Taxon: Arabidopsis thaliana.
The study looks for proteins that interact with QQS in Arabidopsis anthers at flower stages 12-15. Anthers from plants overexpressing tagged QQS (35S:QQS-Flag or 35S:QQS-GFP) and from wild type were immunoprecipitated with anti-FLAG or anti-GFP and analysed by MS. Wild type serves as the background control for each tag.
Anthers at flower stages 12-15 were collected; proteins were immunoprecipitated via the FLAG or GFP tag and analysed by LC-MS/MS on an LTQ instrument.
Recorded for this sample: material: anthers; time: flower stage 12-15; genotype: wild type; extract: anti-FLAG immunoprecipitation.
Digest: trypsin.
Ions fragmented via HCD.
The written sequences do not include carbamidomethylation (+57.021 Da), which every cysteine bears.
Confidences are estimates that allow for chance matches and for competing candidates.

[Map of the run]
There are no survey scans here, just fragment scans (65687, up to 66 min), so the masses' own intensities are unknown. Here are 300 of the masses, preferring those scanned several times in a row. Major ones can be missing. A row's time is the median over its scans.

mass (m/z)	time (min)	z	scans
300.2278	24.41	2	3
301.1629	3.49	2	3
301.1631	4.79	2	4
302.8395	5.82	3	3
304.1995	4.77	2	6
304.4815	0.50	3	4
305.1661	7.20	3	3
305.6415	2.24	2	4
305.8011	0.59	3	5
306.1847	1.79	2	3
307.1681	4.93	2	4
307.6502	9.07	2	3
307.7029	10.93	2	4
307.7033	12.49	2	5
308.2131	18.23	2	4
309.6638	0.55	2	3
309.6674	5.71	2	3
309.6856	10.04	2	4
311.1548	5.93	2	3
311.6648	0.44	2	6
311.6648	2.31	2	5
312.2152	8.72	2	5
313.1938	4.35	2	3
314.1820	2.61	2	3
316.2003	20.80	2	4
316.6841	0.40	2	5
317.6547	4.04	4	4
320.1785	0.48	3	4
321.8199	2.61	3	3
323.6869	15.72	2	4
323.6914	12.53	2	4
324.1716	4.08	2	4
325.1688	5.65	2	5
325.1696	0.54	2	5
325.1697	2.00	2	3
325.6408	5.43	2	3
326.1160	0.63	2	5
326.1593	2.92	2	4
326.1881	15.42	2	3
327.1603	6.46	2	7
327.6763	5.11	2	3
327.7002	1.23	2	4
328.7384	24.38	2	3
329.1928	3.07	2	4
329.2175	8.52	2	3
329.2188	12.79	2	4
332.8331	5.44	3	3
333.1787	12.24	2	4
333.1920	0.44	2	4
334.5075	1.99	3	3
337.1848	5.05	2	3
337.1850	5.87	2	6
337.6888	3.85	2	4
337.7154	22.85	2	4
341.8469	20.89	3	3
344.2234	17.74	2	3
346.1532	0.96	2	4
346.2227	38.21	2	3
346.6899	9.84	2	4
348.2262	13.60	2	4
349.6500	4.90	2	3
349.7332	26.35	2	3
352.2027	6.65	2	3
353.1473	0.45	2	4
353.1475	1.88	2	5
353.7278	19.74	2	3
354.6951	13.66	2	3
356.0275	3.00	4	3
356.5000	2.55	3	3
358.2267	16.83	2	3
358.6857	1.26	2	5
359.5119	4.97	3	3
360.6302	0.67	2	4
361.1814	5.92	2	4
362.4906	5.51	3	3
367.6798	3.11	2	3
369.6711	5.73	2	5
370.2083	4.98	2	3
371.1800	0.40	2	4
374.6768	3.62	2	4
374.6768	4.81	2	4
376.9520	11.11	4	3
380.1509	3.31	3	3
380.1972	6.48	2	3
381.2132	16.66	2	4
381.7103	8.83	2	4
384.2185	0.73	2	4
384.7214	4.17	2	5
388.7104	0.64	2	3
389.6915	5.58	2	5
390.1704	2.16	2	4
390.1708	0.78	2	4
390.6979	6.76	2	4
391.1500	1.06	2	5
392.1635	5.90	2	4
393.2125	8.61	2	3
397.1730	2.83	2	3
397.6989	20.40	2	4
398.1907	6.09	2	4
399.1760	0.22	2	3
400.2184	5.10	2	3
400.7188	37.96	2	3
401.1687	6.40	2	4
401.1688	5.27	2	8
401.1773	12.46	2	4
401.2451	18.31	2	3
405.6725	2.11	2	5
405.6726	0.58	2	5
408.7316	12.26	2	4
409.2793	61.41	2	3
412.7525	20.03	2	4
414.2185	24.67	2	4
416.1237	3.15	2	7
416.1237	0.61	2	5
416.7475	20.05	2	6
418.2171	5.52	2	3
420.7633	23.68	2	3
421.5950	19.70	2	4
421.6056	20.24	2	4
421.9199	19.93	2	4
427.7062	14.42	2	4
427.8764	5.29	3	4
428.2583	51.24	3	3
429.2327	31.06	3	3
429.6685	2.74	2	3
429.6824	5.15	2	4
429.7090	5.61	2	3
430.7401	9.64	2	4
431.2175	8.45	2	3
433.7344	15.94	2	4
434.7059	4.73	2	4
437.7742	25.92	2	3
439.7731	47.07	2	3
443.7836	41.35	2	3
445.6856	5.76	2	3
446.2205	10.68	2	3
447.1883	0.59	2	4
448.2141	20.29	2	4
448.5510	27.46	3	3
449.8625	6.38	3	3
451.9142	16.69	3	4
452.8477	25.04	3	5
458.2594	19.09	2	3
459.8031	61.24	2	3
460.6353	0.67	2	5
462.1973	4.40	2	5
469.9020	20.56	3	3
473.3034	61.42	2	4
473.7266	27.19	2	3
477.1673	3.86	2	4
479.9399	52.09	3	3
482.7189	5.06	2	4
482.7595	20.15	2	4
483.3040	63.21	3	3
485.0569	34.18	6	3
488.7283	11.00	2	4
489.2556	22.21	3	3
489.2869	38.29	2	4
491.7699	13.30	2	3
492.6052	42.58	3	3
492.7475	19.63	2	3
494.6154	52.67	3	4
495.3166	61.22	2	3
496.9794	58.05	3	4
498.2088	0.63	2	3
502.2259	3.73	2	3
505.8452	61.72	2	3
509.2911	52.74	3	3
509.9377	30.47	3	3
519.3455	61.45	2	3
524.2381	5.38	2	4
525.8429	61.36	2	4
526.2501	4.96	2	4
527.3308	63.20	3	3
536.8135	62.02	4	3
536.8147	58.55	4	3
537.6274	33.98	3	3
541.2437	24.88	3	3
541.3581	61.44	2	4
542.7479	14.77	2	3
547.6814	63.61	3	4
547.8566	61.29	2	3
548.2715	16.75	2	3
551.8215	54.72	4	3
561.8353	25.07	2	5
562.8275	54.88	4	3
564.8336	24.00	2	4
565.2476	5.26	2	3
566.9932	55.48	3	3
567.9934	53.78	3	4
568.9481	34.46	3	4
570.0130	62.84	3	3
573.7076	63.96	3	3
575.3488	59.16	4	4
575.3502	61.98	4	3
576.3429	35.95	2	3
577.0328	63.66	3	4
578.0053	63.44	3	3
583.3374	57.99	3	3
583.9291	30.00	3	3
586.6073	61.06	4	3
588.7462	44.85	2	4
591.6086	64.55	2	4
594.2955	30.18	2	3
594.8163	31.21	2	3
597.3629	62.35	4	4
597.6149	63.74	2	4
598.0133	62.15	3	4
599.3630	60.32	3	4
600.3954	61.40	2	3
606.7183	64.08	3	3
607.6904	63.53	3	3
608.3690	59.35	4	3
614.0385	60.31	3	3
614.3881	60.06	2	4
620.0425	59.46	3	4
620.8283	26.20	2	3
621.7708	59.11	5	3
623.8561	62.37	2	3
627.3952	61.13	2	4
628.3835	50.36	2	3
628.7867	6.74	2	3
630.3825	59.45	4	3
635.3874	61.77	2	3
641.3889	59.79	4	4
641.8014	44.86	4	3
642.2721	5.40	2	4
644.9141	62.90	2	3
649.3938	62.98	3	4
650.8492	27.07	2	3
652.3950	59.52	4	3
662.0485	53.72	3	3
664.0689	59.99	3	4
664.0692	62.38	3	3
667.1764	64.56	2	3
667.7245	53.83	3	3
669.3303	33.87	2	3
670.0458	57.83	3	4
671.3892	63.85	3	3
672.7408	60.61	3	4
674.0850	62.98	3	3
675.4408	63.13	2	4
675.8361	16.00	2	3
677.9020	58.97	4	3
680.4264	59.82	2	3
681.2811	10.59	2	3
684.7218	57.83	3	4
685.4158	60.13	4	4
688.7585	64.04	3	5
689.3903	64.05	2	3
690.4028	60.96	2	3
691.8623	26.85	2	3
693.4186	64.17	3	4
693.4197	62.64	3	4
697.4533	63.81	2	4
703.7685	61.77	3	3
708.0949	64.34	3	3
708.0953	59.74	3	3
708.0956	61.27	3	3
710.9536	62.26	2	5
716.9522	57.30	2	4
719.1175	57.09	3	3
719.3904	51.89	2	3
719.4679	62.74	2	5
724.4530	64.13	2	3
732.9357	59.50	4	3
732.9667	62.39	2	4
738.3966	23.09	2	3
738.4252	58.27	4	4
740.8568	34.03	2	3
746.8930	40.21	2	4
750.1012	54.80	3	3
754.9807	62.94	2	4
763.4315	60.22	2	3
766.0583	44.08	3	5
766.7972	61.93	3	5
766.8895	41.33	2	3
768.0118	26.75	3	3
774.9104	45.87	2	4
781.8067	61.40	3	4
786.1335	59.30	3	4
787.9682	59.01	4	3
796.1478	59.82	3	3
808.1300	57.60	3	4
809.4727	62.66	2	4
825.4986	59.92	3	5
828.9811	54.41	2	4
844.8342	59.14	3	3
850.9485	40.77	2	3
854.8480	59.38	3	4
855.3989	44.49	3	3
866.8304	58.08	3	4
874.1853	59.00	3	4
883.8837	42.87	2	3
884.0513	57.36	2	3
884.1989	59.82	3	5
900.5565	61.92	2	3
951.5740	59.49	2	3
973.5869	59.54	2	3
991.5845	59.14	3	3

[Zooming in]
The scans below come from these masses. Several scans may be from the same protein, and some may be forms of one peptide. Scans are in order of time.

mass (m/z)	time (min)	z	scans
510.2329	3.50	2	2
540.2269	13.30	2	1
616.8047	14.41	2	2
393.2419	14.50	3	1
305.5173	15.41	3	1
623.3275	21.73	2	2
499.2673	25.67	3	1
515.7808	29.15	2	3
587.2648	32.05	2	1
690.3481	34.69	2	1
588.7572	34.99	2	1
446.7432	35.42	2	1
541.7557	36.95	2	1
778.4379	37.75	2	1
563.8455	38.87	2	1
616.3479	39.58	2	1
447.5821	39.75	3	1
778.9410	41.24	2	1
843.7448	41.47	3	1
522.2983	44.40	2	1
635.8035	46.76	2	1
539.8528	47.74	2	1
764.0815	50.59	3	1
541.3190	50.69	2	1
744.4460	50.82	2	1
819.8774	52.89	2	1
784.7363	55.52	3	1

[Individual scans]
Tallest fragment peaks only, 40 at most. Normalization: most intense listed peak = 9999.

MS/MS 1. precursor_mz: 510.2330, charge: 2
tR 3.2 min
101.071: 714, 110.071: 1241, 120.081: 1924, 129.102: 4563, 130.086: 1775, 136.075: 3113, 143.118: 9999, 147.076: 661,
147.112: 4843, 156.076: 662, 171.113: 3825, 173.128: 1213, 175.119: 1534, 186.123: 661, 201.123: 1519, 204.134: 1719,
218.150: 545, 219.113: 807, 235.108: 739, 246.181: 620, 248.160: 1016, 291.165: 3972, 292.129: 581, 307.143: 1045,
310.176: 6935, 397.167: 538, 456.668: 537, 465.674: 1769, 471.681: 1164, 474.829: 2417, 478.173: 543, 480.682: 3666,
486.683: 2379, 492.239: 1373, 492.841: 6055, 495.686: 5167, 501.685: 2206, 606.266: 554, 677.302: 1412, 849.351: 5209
Annotated peaks: y1 +K at 147.112; y2 +C at 307.143; y5 +NNA at 606.266; y6 +A at 677.302; y8 +GD at 849.351; b2 +AV at 171.113; y1-18 at 129.102; y1-17 at 130.086; a2 at 143.118
Top candidate: AVGDANNACK [99%]

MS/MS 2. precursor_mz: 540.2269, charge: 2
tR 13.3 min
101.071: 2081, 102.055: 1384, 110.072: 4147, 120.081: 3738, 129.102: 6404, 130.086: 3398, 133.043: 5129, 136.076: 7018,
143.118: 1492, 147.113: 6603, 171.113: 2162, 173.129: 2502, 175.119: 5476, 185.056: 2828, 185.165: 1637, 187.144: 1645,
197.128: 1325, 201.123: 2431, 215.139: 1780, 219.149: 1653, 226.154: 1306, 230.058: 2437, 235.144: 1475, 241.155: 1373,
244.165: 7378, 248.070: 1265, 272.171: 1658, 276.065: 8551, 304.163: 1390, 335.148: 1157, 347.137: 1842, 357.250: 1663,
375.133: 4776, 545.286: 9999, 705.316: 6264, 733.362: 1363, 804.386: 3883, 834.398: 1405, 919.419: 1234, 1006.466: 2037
Annotated peaks: y1 +R at 175.119; y2 +C at 335.148; y4 +PI at 545.286; y5 +C at 705.316; y6 +V at 804.386; y7 +D at 919.419; b2 +CD at 276.065; b3 +V at 375.133; a1 at 133.043; a2 at 248.070; a3 at 347.137
Top candidate: CDVCPICR [99%]

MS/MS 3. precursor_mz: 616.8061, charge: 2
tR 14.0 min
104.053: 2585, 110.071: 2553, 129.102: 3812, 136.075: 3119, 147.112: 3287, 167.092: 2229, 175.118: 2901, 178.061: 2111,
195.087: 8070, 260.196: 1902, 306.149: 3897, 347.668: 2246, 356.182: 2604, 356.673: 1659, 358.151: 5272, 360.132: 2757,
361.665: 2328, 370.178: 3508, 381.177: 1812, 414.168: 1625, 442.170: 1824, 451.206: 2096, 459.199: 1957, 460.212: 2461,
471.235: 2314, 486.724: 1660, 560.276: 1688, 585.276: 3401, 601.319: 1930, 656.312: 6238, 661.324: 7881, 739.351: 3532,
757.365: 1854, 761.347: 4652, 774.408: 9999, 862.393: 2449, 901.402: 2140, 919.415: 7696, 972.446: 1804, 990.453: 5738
Annotated peaks: y1 +R at 175.118; y4 +EQQ at 560.276; y5 +T at 661.324; y6 +I at 774.408; b4 at 360.132; b5 +V at 459.199; b5-17 at 442.170; immonium M at 104.053
Top candidate: MGGNVITEQQR [99%]

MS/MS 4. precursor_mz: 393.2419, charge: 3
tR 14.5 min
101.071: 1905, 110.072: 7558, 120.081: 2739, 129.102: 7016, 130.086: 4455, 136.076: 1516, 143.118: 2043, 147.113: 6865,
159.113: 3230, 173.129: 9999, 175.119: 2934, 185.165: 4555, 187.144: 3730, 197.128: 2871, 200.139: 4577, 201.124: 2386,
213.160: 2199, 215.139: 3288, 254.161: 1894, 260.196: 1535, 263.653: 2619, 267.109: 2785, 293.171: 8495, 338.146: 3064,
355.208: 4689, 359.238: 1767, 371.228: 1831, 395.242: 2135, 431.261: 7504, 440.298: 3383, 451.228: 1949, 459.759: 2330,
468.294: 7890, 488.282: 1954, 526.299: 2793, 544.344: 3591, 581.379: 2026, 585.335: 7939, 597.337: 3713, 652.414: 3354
Annotated peaks: y1 +K at 147.113; y2 +I at 260.196; y4 +HE at 526.299; y4(2+) at 263.653; y5 +A at 597.337; b2 +RP at 254.161; b3 +T at 355.208; b4 +I at 468.294; b5 +L at 581.379; b6 +A at 652.414; b7(2+) +H at 395.242; b8(2+) +E at 459.759; y1-18 at 129.102; y1-17 at 130.086; y3-18 at 371.228; a4 at 440.298; internal AHE at 338.146; internal LAHE at 451.228; immonium H at 110.072
Top candidate: RPTILAHEIK [99%]

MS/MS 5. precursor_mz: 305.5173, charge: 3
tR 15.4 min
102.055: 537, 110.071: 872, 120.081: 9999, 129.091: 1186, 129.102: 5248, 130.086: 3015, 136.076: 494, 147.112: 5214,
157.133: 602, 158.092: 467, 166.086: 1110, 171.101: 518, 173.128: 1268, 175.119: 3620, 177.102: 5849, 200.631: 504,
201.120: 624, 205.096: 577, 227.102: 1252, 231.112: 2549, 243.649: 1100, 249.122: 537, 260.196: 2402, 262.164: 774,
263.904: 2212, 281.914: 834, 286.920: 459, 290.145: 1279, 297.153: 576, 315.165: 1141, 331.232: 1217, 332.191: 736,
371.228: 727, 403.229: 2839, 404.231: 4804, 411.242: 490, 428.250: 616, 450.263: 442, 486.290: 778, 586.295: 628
Annotated peaks: y1 +K at 147.112; y2 +L at 260.196; y4 +PE at 486.290; y4(2+) at 243.649; b3 +KGE at 315.165; b4 +I at 428.250; y1-18 at 129.102; y1-17 at 130.086; y3-18 at 371.228; b3-18 at 297.153; immonium E at 102.055
Top candidate: KGEIPELK picked at isotope +1 [98%]

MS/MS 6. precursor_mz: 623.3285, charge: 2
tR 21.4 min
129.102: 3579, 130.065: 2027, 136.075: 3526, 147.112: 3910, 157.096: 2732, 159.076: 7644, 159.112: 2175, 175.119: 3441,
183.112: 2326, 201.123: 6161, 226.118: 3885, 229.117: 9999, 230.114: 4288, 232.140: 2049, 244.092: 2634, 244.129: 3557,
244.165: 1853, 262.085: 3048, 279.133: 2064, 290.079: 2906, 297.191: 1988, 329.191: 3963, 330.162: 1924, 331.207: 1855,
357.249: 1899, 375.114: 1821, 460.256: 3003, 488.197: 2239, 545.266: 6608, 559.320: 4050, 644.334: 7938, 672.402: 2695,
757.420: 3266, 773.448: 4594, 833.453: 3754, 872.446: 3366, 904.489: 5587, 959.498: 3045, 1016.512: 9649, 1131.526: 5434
Annotated peaks: y1 +R at 175.119; y2 +G at 232.140; y3 +V at 331.207; y4 +E at 460.256; y5 +V at 559.320; y6 +L at 672.402; y7 +T at 773.448; b2 +TG at 159.076; b3 +A at 230.114; internal GGE at 244.092
Top candidate: TGAGGETLVEVGR [99%]
Probably co-isolated: IDGSDIVSEGPR, 2+, precursor 622.81. Ions: b2 at 229.117; y3 at 329.191; b5 at 488.197; y5 at 545.266; y6 at 644.334; y7 at 757.420; y8 at 872.446; y11 at 1131.526

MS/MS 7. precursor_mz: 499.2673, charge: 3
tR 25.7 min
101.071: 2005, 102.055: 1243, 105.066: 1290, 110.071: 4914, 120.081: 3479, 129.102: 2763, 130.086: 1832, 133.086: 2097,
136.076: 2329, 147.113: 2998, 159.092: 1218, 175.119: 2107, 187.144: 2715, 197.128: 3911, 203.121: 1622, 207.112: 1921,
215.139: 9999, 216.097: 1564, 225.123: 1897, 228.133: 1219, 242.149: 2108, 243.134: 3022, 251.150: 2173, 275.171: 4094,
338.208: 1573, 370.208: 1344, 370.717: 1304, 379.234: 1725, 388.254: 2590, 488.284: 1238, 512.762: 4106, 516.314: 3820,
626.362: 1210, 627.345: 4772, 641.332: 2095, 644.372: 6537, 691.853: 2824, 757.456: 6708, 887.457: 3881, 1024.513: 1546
Annotated peaks: y1 +R at 175.119; y4 +IAE at 488.284; y8 at 887.457; y9 +H at 1024.513; y9(2+) at 512.762; y12(2+) +ASV at 641.332; y13(2+) +T at 691.853; b2 +IT at 215.139; b2-18 at 197.128; a2 at 187.144; immonium E at 102.055; immonium H at 110.071
Top candidate: ITASVHGLNDIAER [90%]

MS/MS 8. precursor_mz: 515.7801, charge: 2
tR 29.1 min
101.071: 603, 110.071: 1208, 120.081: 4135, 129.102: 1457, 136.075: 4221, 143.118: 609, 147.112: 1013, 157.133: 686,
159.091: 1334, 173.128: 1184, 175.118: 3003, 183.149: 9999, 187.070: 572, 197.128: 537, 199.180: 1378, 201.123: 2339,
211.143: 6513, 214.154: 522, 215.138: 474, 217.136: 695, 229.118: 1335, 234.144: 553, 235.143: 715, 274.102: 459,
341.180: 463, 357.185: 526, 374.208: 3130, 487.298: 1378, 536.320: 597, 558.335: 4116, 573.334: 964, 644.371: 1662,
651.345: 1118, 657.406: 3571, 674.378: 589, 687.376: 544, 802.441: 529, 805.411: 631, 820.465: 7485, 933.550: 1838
Annotated peaks: y1 +R at 175.118; y5 at 573.334; y6 +A at 644.371; b2 +AD at 187.070; b3 +S at 274.102
Top candidate: ADSIAAVIDR [90%]

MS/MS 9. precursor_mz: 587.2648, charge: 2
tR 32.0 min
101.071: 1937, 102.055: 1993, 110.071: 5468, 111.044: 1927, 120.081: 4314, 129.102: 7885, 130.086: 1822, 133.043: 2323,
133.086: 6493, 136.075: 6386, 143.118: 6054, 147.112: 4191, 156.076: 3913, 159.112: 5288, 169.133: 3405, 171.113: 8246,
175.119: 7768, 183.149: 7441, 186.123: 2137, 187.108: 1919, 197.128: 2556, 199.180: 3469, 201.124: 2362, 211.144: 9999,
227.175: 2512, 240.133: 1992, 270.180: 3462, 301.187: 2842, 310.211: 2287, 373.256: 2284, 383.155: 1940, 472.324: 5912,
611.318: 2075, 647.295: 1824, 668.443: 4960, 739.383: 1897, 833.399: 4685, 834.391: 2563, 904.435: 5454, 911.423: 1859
Annotated peaks: y1 +K at 147.112; y1-18 at 129.102; y1-17 at 130.086; immonium Q at 101.071; immonium E at 102.055; immonium F at 120.081
Top candidate: DNQFEM(+15.99)FVK [60%]

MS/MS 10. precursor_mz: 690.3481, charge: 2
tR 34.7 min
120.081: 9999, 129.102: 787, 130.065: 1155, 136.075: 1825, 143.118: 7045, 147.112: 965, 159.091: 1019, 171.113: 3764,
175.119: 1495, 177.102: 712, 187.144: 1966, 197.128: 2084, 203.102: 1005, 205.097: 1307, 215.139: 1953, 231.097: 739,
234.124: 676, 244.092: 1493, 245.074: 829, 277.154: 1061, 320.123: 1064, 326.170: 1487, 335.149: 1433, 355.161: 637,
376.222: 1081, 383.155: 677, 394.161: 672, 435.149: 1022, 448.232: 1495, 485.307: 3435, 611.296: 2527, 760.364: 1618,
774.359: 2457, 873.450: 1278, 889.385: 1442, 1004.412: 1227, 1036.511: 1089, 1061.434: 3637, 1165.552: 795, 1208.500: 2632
Annotated peaks: y1 +K at 147.112; y4 +PLQ at 485.307; y6 +CD at 760.364; y7 +L at 873.450; y8 +Y at 1036.511; y9 +E at 1165.552; b2 +IT at 215.139; y1-18 at 129.102; b2-18 at 197.128; b3-18 at 326.170; a2 at 187.144; internal TEY at 394.161; immonium Y at 136.075
Top candidate: ITEYLCDPLQK [99%]

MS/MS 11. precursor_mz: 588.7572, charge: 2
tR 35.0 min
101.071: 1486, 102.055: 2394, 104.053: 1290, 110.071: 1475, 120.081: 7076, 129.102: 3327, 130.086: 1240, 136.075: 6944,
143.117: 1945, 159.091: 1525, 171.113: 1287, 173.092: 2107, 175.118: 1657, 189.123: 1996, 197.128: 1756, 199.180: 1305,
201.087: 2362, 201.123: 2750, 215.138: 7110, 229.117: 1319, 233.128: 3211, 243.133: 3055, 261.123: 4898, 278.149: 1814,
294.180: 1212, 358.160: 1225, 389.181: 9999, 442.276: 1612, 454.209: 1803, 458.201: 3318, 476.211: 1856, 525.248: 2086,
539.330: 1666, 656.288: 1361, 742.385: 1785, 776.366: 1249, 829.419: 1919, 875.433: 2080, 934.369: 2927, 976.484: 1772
Annotated peaks: y2 +FK at 294.180; y3 +C at 454.209; y4 +A at 525.248; y5 +M at 656.288; y7 +DY at 934.369; b2 +LE at 243.133; b3 +D at 358.160; y1-18 at 129.102; y1-17 at 130.086; a2 at 215.138; immonium E at 102.055; immonium M at 104.053; immonium F at 120.081; immonium Y at 136.075
Top candidate: LEDYMACFK [99%]

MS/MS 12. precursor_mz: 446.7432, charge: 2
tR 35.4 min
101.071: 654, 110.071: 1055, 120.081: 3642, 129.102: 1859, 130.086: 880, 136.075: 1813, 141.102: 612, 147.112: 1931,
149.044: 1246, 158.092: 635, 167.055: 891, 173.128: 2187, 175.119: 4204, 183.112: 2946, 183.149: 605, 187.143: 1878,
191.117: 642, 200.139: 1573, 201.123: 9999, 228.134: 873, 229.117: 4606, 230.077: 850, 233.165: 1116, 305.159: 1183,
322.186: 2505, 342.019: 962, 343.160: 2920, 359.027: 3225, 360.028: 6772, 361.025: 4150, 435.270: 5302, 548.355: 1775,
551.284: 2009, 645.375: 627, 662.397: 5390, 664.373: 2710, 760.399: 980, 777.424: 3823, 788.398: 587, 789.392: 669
Annotated peaks: y1 +K at 147.112; y5 at 551.284; y6 +I at 664.373; b2 +DL at 229.117; y1-18 at 129.102; y1-17 at 130.086; a2 at 201.123
Top candidate: DLISSMVK [65%]

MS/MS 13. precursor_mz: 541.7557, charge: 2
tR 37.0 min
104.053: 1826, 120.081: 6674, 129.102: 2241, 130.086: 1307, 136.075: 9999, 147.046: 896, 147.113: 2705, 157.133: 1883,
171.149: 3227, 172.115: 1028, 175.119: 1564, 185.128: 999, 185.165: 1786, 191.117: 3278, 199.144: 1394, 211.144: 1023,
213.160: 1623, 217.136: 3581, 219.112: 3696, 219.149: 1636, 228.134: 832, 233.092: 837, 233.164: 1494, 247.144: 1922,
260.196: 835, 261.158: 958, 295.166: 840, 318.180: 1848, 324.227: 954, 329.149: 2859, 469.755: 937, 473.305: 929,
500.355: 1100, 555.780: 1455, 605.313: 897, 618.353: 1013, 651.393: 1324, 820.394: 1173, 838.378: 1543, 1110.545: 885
Annotated peaks: y1 +K at 147.113; y8 at 838.378; y1-18 at 129.102; y1-17 at 130.086; a2 at 217.136; immonium M at 104.053
Top candidate: MLDGMLSMGK [60%]

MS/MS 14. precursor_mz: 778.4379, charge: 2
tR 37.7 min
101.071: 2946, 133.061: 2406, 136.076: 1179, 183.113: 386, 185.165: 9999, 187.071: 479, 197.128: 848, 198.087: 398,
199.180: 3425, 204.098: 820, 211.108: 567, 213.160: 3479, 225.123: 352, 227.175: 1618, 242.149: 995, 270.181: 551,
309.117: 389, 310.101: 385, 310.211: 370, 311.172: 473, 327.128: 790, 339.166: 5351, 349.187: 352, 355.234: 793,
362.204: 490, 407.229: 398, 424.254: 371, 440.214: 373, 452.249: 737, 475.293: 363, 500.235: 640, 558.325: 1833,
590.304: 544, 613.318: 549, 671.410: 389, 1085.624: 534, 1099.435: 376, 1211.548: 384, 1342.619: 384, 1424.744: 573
Annotated peaks: y3 +SQK at 362.204; y5 +PV at 558.325; y6 +I at 671.410; y10 at 1085.624; immonium Q at 101.071
Top candidate: AAQSLTEAIIPVSQK [90%]

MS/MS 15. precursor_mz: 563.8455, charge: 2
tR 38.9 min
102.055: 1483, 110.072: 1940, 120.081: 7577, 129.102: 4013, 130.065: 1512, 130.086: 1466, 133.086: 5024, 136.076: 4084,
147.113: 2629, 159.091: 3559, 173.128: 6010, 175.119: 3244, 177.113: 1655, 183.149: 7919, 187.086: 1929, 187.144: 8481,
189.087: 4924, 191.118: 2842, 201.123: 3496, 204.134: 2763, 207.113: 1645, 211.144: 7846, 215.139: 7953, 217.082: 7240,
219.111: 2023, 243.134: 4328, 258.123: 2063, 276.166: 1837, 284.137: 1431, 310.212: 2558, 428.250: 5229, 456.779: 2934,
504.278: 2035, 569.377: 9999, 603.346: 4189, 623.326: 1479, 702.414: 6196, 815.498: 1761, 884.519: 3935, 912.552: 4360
Annotated peaks: y1 +R at 175.119; y2 +T at 276.166; y4 +VE at 504.278; y5 +V at 603.346; y6 +V at 702.414; y7 +L at 815.498; y8 +P at 912.552; y8(2+) at 456.779; b2 +TI at 215.139; a2 at 187.144; internal PLV at 310.212; immonium E at 102.055
Top candidate: TIPLVVVETR [99%]

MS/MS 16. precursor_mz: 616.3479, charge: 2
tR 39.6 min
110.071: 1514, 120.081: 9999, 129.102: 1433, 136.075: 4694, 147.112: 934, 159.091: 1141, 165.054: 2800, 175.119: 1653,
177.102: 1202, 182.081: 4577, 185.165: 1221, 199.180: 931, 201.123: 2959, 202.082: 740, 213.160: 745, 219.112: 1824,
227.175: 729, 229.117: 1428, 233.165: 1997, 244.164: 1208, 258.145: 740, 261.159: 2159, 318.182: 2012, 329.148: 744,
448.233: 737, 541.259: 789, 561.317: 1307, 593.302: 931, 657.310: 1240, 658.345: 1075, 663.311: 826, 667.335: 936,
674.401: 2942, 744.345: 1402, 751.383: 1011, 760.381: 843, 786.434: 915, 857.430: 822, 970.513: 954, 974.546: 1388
Annotated peaks: y1 +R at 175.119; y3 +IC at 448.233; y4 +L at 561.317; y5 +I at 674.401; y8 +SNV at 974.546; b3 +SGI at 258.145; b6-17 at 541.259
Top candidate: SGISNVILICR [90%]

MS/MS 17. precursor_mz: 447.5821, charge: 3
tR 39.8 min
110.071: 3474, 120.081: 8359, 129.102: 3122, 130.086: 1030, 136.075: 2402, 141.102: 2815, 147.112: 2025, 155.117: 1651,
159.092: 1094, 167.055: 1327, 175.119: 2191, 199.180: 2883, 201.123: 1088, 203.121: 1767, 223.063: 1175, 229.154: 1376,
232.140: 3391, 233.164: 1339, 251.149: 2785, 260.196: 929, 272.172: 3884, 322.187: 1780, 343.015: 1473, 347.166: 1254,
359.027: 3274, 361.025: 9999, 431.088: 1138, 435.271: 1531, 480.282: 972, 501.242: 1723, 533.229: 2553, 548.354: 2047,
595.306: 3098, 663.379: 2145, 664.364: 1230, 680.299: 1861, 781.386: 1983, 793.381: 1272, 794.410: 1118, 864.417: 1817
Annotated peaks: y1 +R at 175.119; y2 +G at 232.140; y3 +D at 347.166; y5 +GE at 533.229; y6 +F at 680.299; y7 +L at 793.381; y8 +A at 864.417; y9(2+) +H at 501.242; b5 at 548.354; a2 at 199.180; internal LHA at 322.187; internal ILHA at 435.271; immonium H at 110.071; immonium F at 120.081
Top candidate: IILHALFGEDGR [99%]

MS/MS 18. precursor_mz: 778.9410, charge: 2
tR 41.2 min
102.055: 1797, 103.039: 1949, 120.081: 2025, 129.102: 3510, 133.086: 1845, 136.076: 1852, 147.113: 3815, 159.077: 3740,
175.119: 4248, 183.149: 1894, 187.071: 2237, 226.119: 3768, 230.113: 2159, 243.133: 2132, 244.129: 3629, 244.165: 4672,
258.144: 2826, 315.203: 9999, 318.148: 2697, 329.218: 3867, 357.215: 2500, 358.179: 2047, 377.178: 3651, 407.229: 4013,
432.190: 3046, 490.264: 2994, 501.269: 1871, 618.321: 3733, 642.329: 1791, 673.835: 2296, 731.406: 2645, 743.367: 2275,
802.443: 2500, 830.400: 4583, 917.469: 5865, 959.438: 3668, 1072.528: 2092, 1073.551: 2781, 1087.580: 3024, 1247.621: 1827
Annotated peaks: y1 +K at 147.113; y2 +P at 244.165; y3 +Y at 407.229; y9 at 1087.580; b3 +VSG at 244.129; b4 +L at 357.215; y1-18 at 129.102; b3-18 at 226.119; a4 at 329.218; internal SGL at 258.144; immonium E at 102.055; immonium Y at 136.076
Top candidate: VSGLINENPIIYPK [90%]
Probably co-isolated: SAATSSNGVDSLSSGVDALQISDR, 3+, precursor 779.71. Ions: b2 at 159.077; y1 at 175.119; b3 at 230.113; y3 at 377.178; y4 at 490.264; y5 at 618.321; y6 at 731.406; y7 at 802.443; y8 at 917.469; y12 at 1247.621

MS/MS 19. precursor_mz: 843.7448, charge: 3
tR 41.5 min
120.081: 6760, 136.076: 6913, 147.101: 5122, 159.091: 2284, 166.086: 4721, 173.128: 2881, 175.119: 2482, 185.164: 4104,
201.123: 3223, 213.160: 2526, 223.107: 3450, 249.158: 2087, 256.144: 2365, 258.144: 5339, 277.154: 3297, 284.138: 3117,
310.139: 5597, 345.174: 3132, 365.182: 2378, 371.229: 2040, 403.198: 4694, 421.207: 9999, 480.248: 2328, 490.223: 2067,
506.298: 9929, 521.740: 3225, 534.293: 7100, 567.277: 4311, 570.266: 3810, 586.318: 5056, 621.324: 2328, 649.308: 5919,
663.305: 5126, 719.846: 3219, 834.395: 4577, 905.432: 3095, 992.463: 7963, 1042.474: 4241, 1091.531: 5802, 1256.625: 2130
Annotated peaks: y1 +R at 175.119; y7 at 834.395; y8 +A at 905.432; y9 +S at 992.463; y10 +V at 1091.531; b2 +TV at 201.123; b8 at 1042.474; b8(2+) at 521.740; b9(2+) +P at 570.266; b10(2+) +W at 663.305; b11(2+) +I at 719.846; y6-18(2+) at 365.182; a2 at 173.128; internal VSA at 258.144; internal VSAS at 345.174; internal IVSA at 371.229; immonium F at 120.081; immonium Y at 136.076; immonium W at 159.091
Top candidate: TVQFHHEYPWIVSASDDQTIR [90%]

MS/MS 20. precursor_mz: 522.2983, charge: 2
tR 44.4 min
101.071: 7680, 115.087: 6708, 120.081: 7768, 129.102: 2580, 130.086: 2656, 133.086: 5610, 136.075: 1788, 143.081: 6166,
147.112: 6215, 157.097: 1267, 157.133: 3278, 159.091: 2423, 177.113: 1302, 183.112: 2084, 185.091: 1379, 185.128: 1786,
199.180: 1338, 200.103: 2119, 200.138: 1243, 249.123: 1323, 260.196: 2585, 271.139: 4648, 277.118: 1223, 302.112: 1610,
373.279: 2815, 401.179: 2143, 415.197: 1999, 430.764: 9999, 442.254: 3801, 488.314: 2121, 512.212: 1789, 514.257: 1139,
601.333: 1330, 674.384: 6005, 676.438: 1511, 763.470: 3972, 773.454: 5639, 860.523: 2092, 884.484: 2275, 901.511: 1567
Annotated peaks: y1 +K at 147.112; y2 +I at 260.196; y3 +L at 373.279; y5 +WD at 674.384; y6 +V at 773.454; y7 +Q at 901.511; b2 +AA at 143.081; b3 +Q at 271.139; y1-18 at 129.102; y1-17 at 130.086; y7-17 at 884.484; y7-18(2+) at 442.254; a2 at 115.087; internal AQ at 200.103; internal WD at 302.112; internal VWD at 401.179; internal WDL at 415.197; immonium Q at 101.071; immonium W at 159.091
Top candidate: AAQVWDLIK [99%]

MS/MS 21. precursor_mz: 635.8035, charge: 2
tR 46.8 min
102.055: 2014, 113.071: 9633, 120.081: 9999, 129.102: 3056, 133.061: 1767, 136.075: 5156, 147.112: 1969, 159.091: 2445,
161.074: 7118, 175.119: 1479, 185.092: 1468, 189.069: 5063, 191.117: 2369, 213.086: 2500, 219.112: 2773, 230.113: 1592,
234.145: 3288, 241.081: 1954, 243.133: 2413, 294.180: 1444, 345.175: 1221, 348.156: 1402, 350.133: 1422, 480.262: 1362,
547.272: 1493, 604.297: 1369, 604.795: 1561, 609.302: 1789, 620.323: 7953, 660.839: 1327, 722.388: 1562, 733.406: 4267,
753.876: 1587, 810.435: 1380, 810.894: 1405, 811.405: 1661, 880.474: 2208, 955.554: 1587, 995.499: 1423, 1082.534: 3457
Annotated peaks: y1 +K at 147.112; y2 +S at 234.145; y6 at 620.323; y7 +L at 733.406; y8 +F at 880.474; y9 +D at 995.499; y10 +S at 1082.534; b2 +GM at 189.069; y1-18 at 129.102; y3-18 at 345.175; a2 at 161.074; internal LE at 243.133; internal SDF at 350.133; immonium E at 102.055; immonium F at 120.081
Top candidate: GMSDFLGSLESK [99%]

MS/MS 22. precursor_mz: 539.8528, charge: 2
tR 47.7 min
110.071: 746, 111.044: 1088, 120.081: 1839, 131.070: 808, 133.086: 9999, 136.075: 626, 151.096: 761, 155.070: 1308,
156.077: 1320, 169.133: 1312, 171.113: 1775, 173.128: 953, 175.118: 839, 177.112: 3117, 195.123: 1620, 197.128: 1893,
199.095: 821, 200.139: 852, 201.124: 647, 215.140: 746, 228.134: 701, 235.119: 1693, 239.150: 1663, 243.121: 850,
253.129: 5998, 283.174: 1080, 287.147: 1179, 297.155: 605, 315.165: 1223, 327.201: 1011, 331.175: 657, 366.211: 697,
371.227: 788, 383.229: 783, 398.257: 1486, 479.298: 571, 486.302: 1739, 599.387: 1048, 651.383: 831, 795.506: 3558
Annotated peaks: y1 +R at 175.118; y4 +PTI at 486.302; y5 +I at 599.387; y7 +PV at 795.506; y7(2+) at 398.257; b2 +VA at 171.113
Top candidate: VAIPVIPTIR [99%]

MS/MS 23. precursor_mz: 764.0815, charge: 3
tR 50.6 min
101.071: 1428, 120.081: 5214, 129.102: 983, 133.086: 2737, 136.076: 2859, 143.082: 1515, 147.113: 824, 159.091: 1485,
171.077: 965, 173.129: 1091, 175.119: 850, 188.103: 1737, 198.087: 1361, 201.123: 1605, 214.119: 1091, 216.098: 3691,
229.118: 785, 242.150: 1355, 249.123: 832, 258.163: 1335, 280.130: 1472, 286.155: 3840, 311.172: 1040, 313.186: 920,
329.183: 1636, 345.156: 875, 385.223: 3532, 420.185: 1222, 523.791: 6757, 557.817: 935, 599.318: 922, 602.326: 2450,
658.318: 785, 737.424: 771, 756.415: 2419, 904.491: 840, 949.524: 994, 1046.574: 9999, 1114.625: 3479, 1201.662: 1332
Annotated peaks: y1 +R at 175.119; y6 at 602.326; y9 +PLH at 949.524; y10 +P at 1046.574; y10(2+) at 523.791; b2 +NT at 216.098; b4 +FG at 420.185; b2-18 at 198.087; b3-18 at 345.156; b7-17 at 658.318; a2 at 188.103; internal AA at 143.082; internal SL-28 at 173.129; internal SL at 201.123; internal AAA at 214.119; internal LQ at 242.150; internal TF at 249.123; internal SLQ-18 at 311.172; internal GLAA at 313.186; internal SLQ at 329.183; immonium Q at 101.071; immonium F at 120.081
Top candidate: NTFGLAAAGSLQIPPLHPATSAR [90%]

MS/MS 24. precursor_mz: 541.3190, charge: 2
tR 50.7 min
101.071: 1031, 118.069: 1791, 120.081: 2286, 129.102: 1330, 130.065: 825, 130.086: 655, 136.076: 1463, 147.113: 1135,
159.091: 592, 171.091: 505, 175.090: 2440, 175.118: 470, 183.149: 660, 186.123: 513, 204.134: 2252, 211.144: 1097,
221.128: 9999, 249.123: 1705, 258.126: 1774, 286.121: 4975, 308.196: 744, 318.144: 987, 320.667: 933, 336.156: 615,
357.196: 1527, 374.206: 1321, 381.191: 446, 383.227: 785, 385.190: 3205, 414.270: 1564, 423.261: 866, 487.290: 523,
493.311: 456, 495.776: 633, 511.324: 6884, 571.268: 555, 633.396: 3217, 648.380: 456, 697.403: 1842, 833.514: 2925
Annotated peaks: y1 +K at 147.113; y3 +YL at 423.261; y5 +PL at 633.396; y7 +SL at 833.514; b2 +TF at 249.123; b3 +S at 336.156; y1-18 at 129.102; y1-17 at 130.086; b3-18 at 318.144; a2 at 221.128; internal PLY at 374.206; internal LPLY at 487.290; immonium F at 120.081; immonium Y at 136.076
Top candidate: TFSLPLYLK [98%]

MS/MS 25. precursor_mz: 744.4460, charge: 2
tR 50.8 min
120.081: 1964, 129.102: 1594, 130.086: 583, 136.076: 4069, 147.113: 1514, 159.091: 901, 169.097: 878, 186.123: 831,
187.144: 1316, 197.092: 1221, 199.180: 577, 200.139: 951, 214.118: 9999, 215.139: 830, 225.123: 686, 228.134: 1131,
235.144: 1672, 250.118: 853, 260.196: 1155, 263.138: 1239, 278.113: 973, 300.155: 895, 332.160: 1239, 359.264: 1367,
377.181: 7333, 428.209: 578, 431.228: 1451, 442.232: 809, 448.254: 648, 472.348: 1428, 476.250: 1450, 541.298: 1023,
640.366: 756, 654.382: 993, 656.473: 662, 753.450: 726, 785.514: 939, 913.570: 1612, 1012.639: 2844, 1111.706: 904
Annotated peaks: y1 +K at 147.113; y2 +I at 260.196; y3 +V at 359.264; y4 +I at 472.348; y6 +AI at 656.473; y7 +E at 785.514; y8 +Q at 913.570; y9 +V at 1012.639; y10 +V at 1111.706; b2 +VN at 214.118; b3 +Y at 377.181; b4 +V at 476.250; y1-18 at 129.102; y1-17 at 130.086; b2-17 at 197.092; a2 at 186.123; a4 at 448.254; internal VQ-28 at 200.139; internal VQ at 228.134; internal YV-28 at 235.144; internal NY-28 at 250.118; internal YV at 263.138; internal NY at 278.113; internal QEAI at 442.232; immonium Y at 136.076
Top candidate: VNYVVQEAIIVIK [99%]

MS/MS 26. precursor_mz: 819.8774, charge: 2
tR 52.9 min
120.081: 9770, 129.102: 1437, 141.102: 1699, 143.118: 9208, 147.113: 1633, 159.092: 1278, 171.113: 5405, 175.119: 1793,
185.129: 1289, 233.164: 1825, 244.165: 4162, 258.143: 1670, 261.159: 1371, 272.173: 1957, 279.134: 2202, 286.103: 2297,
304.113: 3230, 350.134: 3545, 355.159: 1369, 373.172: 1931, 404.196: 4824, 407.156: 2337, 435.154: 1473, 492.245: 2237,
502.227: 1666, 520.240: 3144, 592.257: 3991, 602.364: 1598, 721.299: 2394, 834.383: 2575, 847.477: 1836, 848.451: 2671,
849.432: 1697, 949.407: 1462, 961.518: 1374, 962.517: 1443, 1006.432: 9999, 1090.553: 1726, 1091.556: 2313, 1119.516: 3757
Annotated peaks: y1 +K at 147.113; y2 +P at 244.165; y3 +C at 404.196; y5 +GM at 592.257; y6 +E at 721.299; y7 +L at 834.383; y8 +D at 949.407; y9 +G at 1006.432; y10 +L at 1119.516; b2 +GI at 171.113; b3 +S at 258.143; b4 +D at 373.172; b5 +F at 520.240; y1-18 at 129.102; b4-18 at 355.159; b5-18 at 502.227; a2 at 143.118; a5 at 492.245; internal FL-28 at 233.164; internal FL at 261.159; internal SDF at 350.134; immonium F at 120.081
Top candidate: GISDFLGDLEGMCPK [99%]

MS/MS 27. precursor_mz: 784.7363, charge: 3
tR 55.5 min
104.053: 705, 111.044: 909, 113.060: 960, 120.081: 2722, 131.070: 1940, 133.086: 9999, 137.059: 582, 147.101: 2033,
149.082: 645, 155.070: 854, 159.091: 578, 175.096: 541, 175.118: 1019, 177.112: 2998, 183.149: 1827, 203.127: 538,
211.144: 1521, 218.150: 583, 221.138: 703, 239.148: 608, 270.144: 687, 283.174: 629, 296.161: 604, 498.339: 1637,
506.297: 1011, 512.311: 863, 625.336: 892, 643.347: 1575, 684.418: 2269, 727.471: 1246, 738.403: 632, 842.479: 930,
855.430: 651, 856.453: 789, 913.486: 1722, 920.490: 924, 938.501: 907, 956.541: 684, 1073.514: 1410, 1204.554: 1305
Annotated peaks: y1 +R at 175.118; y4 +PLL at 498.339; y5 +W at 684.418; y7 +GD at 856.453; y8 +G at 913.486; y9 +C at 1073.514; y10 +M at 1204.554; y15(2+) at 855.430; b5 at 512.311; b6 +M at 643.347; b9 +PPT at 938.501; b6-18 at 625.336; b9-18 at 920.490; internal PPT at 296.161; internal PPTPI at 506.297; immonium M at 104.053; immonium W at 159.091
Top candidate: TPSLLMPPTPIMCGGDWPLLR [99%]

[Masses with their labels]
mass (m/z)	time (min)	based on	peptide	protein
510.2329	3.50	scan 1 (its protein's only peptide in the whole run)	AVGDANNACK	DGR2 (rests on one peptide)
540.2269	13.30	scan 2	CDVCPICR	HOS1
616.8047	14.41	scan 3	MGGNVITEQQR	CCR4-1
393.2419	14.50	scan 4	RPTILAHEIK	BETAB-AD (or a close relative)
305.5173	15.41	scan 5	KGEIPELK picked at isotope +1	BETAB-AD (or a close relative)
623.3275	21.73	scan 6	TGAGGETLVEVGR	CCR4-1
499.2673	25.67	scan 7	ITASVHGLNDIAER	At1g62020
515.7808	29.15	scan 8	ADSIAAVIDR	Ankyrin repeat family protein (Q8GXW8)
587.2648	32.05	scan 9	DNQFEM(+15.99)FVK (uncertain)	DUF1216 domain-containing protein (A0A178UDU7), if the peptide is right
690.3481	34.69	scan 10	ITEYLCDPLQK	BETAB-AD (or a close relative)
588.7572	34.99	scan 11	LEDYMACFK	DUF1216 domain-containing protein (A0A178UDU7)
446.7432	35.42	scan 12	DLISSMVK (uncertain)	DUF1216 domain-containing protein (A0A178UDU7), if the peptide is right
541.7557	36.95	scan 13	MLDGMLSMGK (uncertain)	DUF1216 domain-containing protein (A0A178UDU7), if the peptide is right
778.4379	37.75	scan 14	AAQSLTEAIIPVSQK	CCR4-1
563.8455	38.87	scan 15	TIPLVVVETR	At1g62020
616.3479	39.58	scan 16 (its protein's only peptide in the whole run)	SGISNVILICR	STL2P (rests on one peptide)
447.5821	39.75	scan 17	IILHALFGEDGR	BETAB-AD
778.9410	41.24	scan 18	VSGLINENPIIYPK	AE7
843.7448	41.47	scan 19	TVQFHHEYPWIVSASDDQTIR	At1g62020
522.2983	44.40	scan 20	AAQVWDLIK	ATR1
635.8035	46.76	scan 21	GMSDFLGSLESK	DUF1216 domain-containing protein (A0A178UDU7)
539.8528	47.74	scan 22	VAIPVIPTIR	Ankyrin repeat family protein (Q8GXW8)
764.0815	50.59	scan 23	NTFGLAAAGSLQIPPLHPATSAR	BETAB-AD
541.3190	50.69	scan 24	TFSLPLYLK	DUF1216 domain-containing protein (A0A178UDU7)
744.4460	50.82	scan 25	VNYVVQEAIIVIK	BETAB-AD (or a close relative)
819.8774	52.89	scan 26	GISDFLGDLEGMCPK	DUF1216 domain-containing protein (A0A178UDU7)
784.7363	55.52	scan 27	TPSLLMPPTPIMCGGDWPLLR	At1g62020

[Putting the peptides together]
- Scans 3, 6 and 14: 3 peptides of Carbon catabolite repressor protein 4 homolog 1 (CCR4-1, Q8W0Z9). These scans cover residues 160-172, 362-376 and 511-521 of its 602 residues.
- Scans 4, 5, 10, 17, 23 and 25: 6 peptides of Beta-adaptin-like protein B (BETAB-AD, Q9SUS3). These scans cover residues 14-21, 120-130, 313-322, 403-415, 716-738 and 776-787 of its 894 residues. 4 of the peptides could also come from a close relative.
- Scans 7, 15, 19 and 27: 4 peptides of Coatomer subunit alpha-1 (At1g62020, Q94A40). These scans cover residues 98-118, 762-775, 792-812 and 1031-1040 of its 1216 residues.
- Scans 8 and 22: 2 peptides of Ankyrin repeat family protein (At1g04780, Q8GXW8). These scans cover residues 57-66 and 543-552 of its 664 residues.
- Scans 11, 21, 24 and 26: 4 peptides of DUF1216 domain-containing protein (At5g61720, A0A178UDU7). These scans cover residues 25-33, 49-63, 231-242 and 256-264 of its 390 residues. Scans 9, 12 and 13 may belong here too.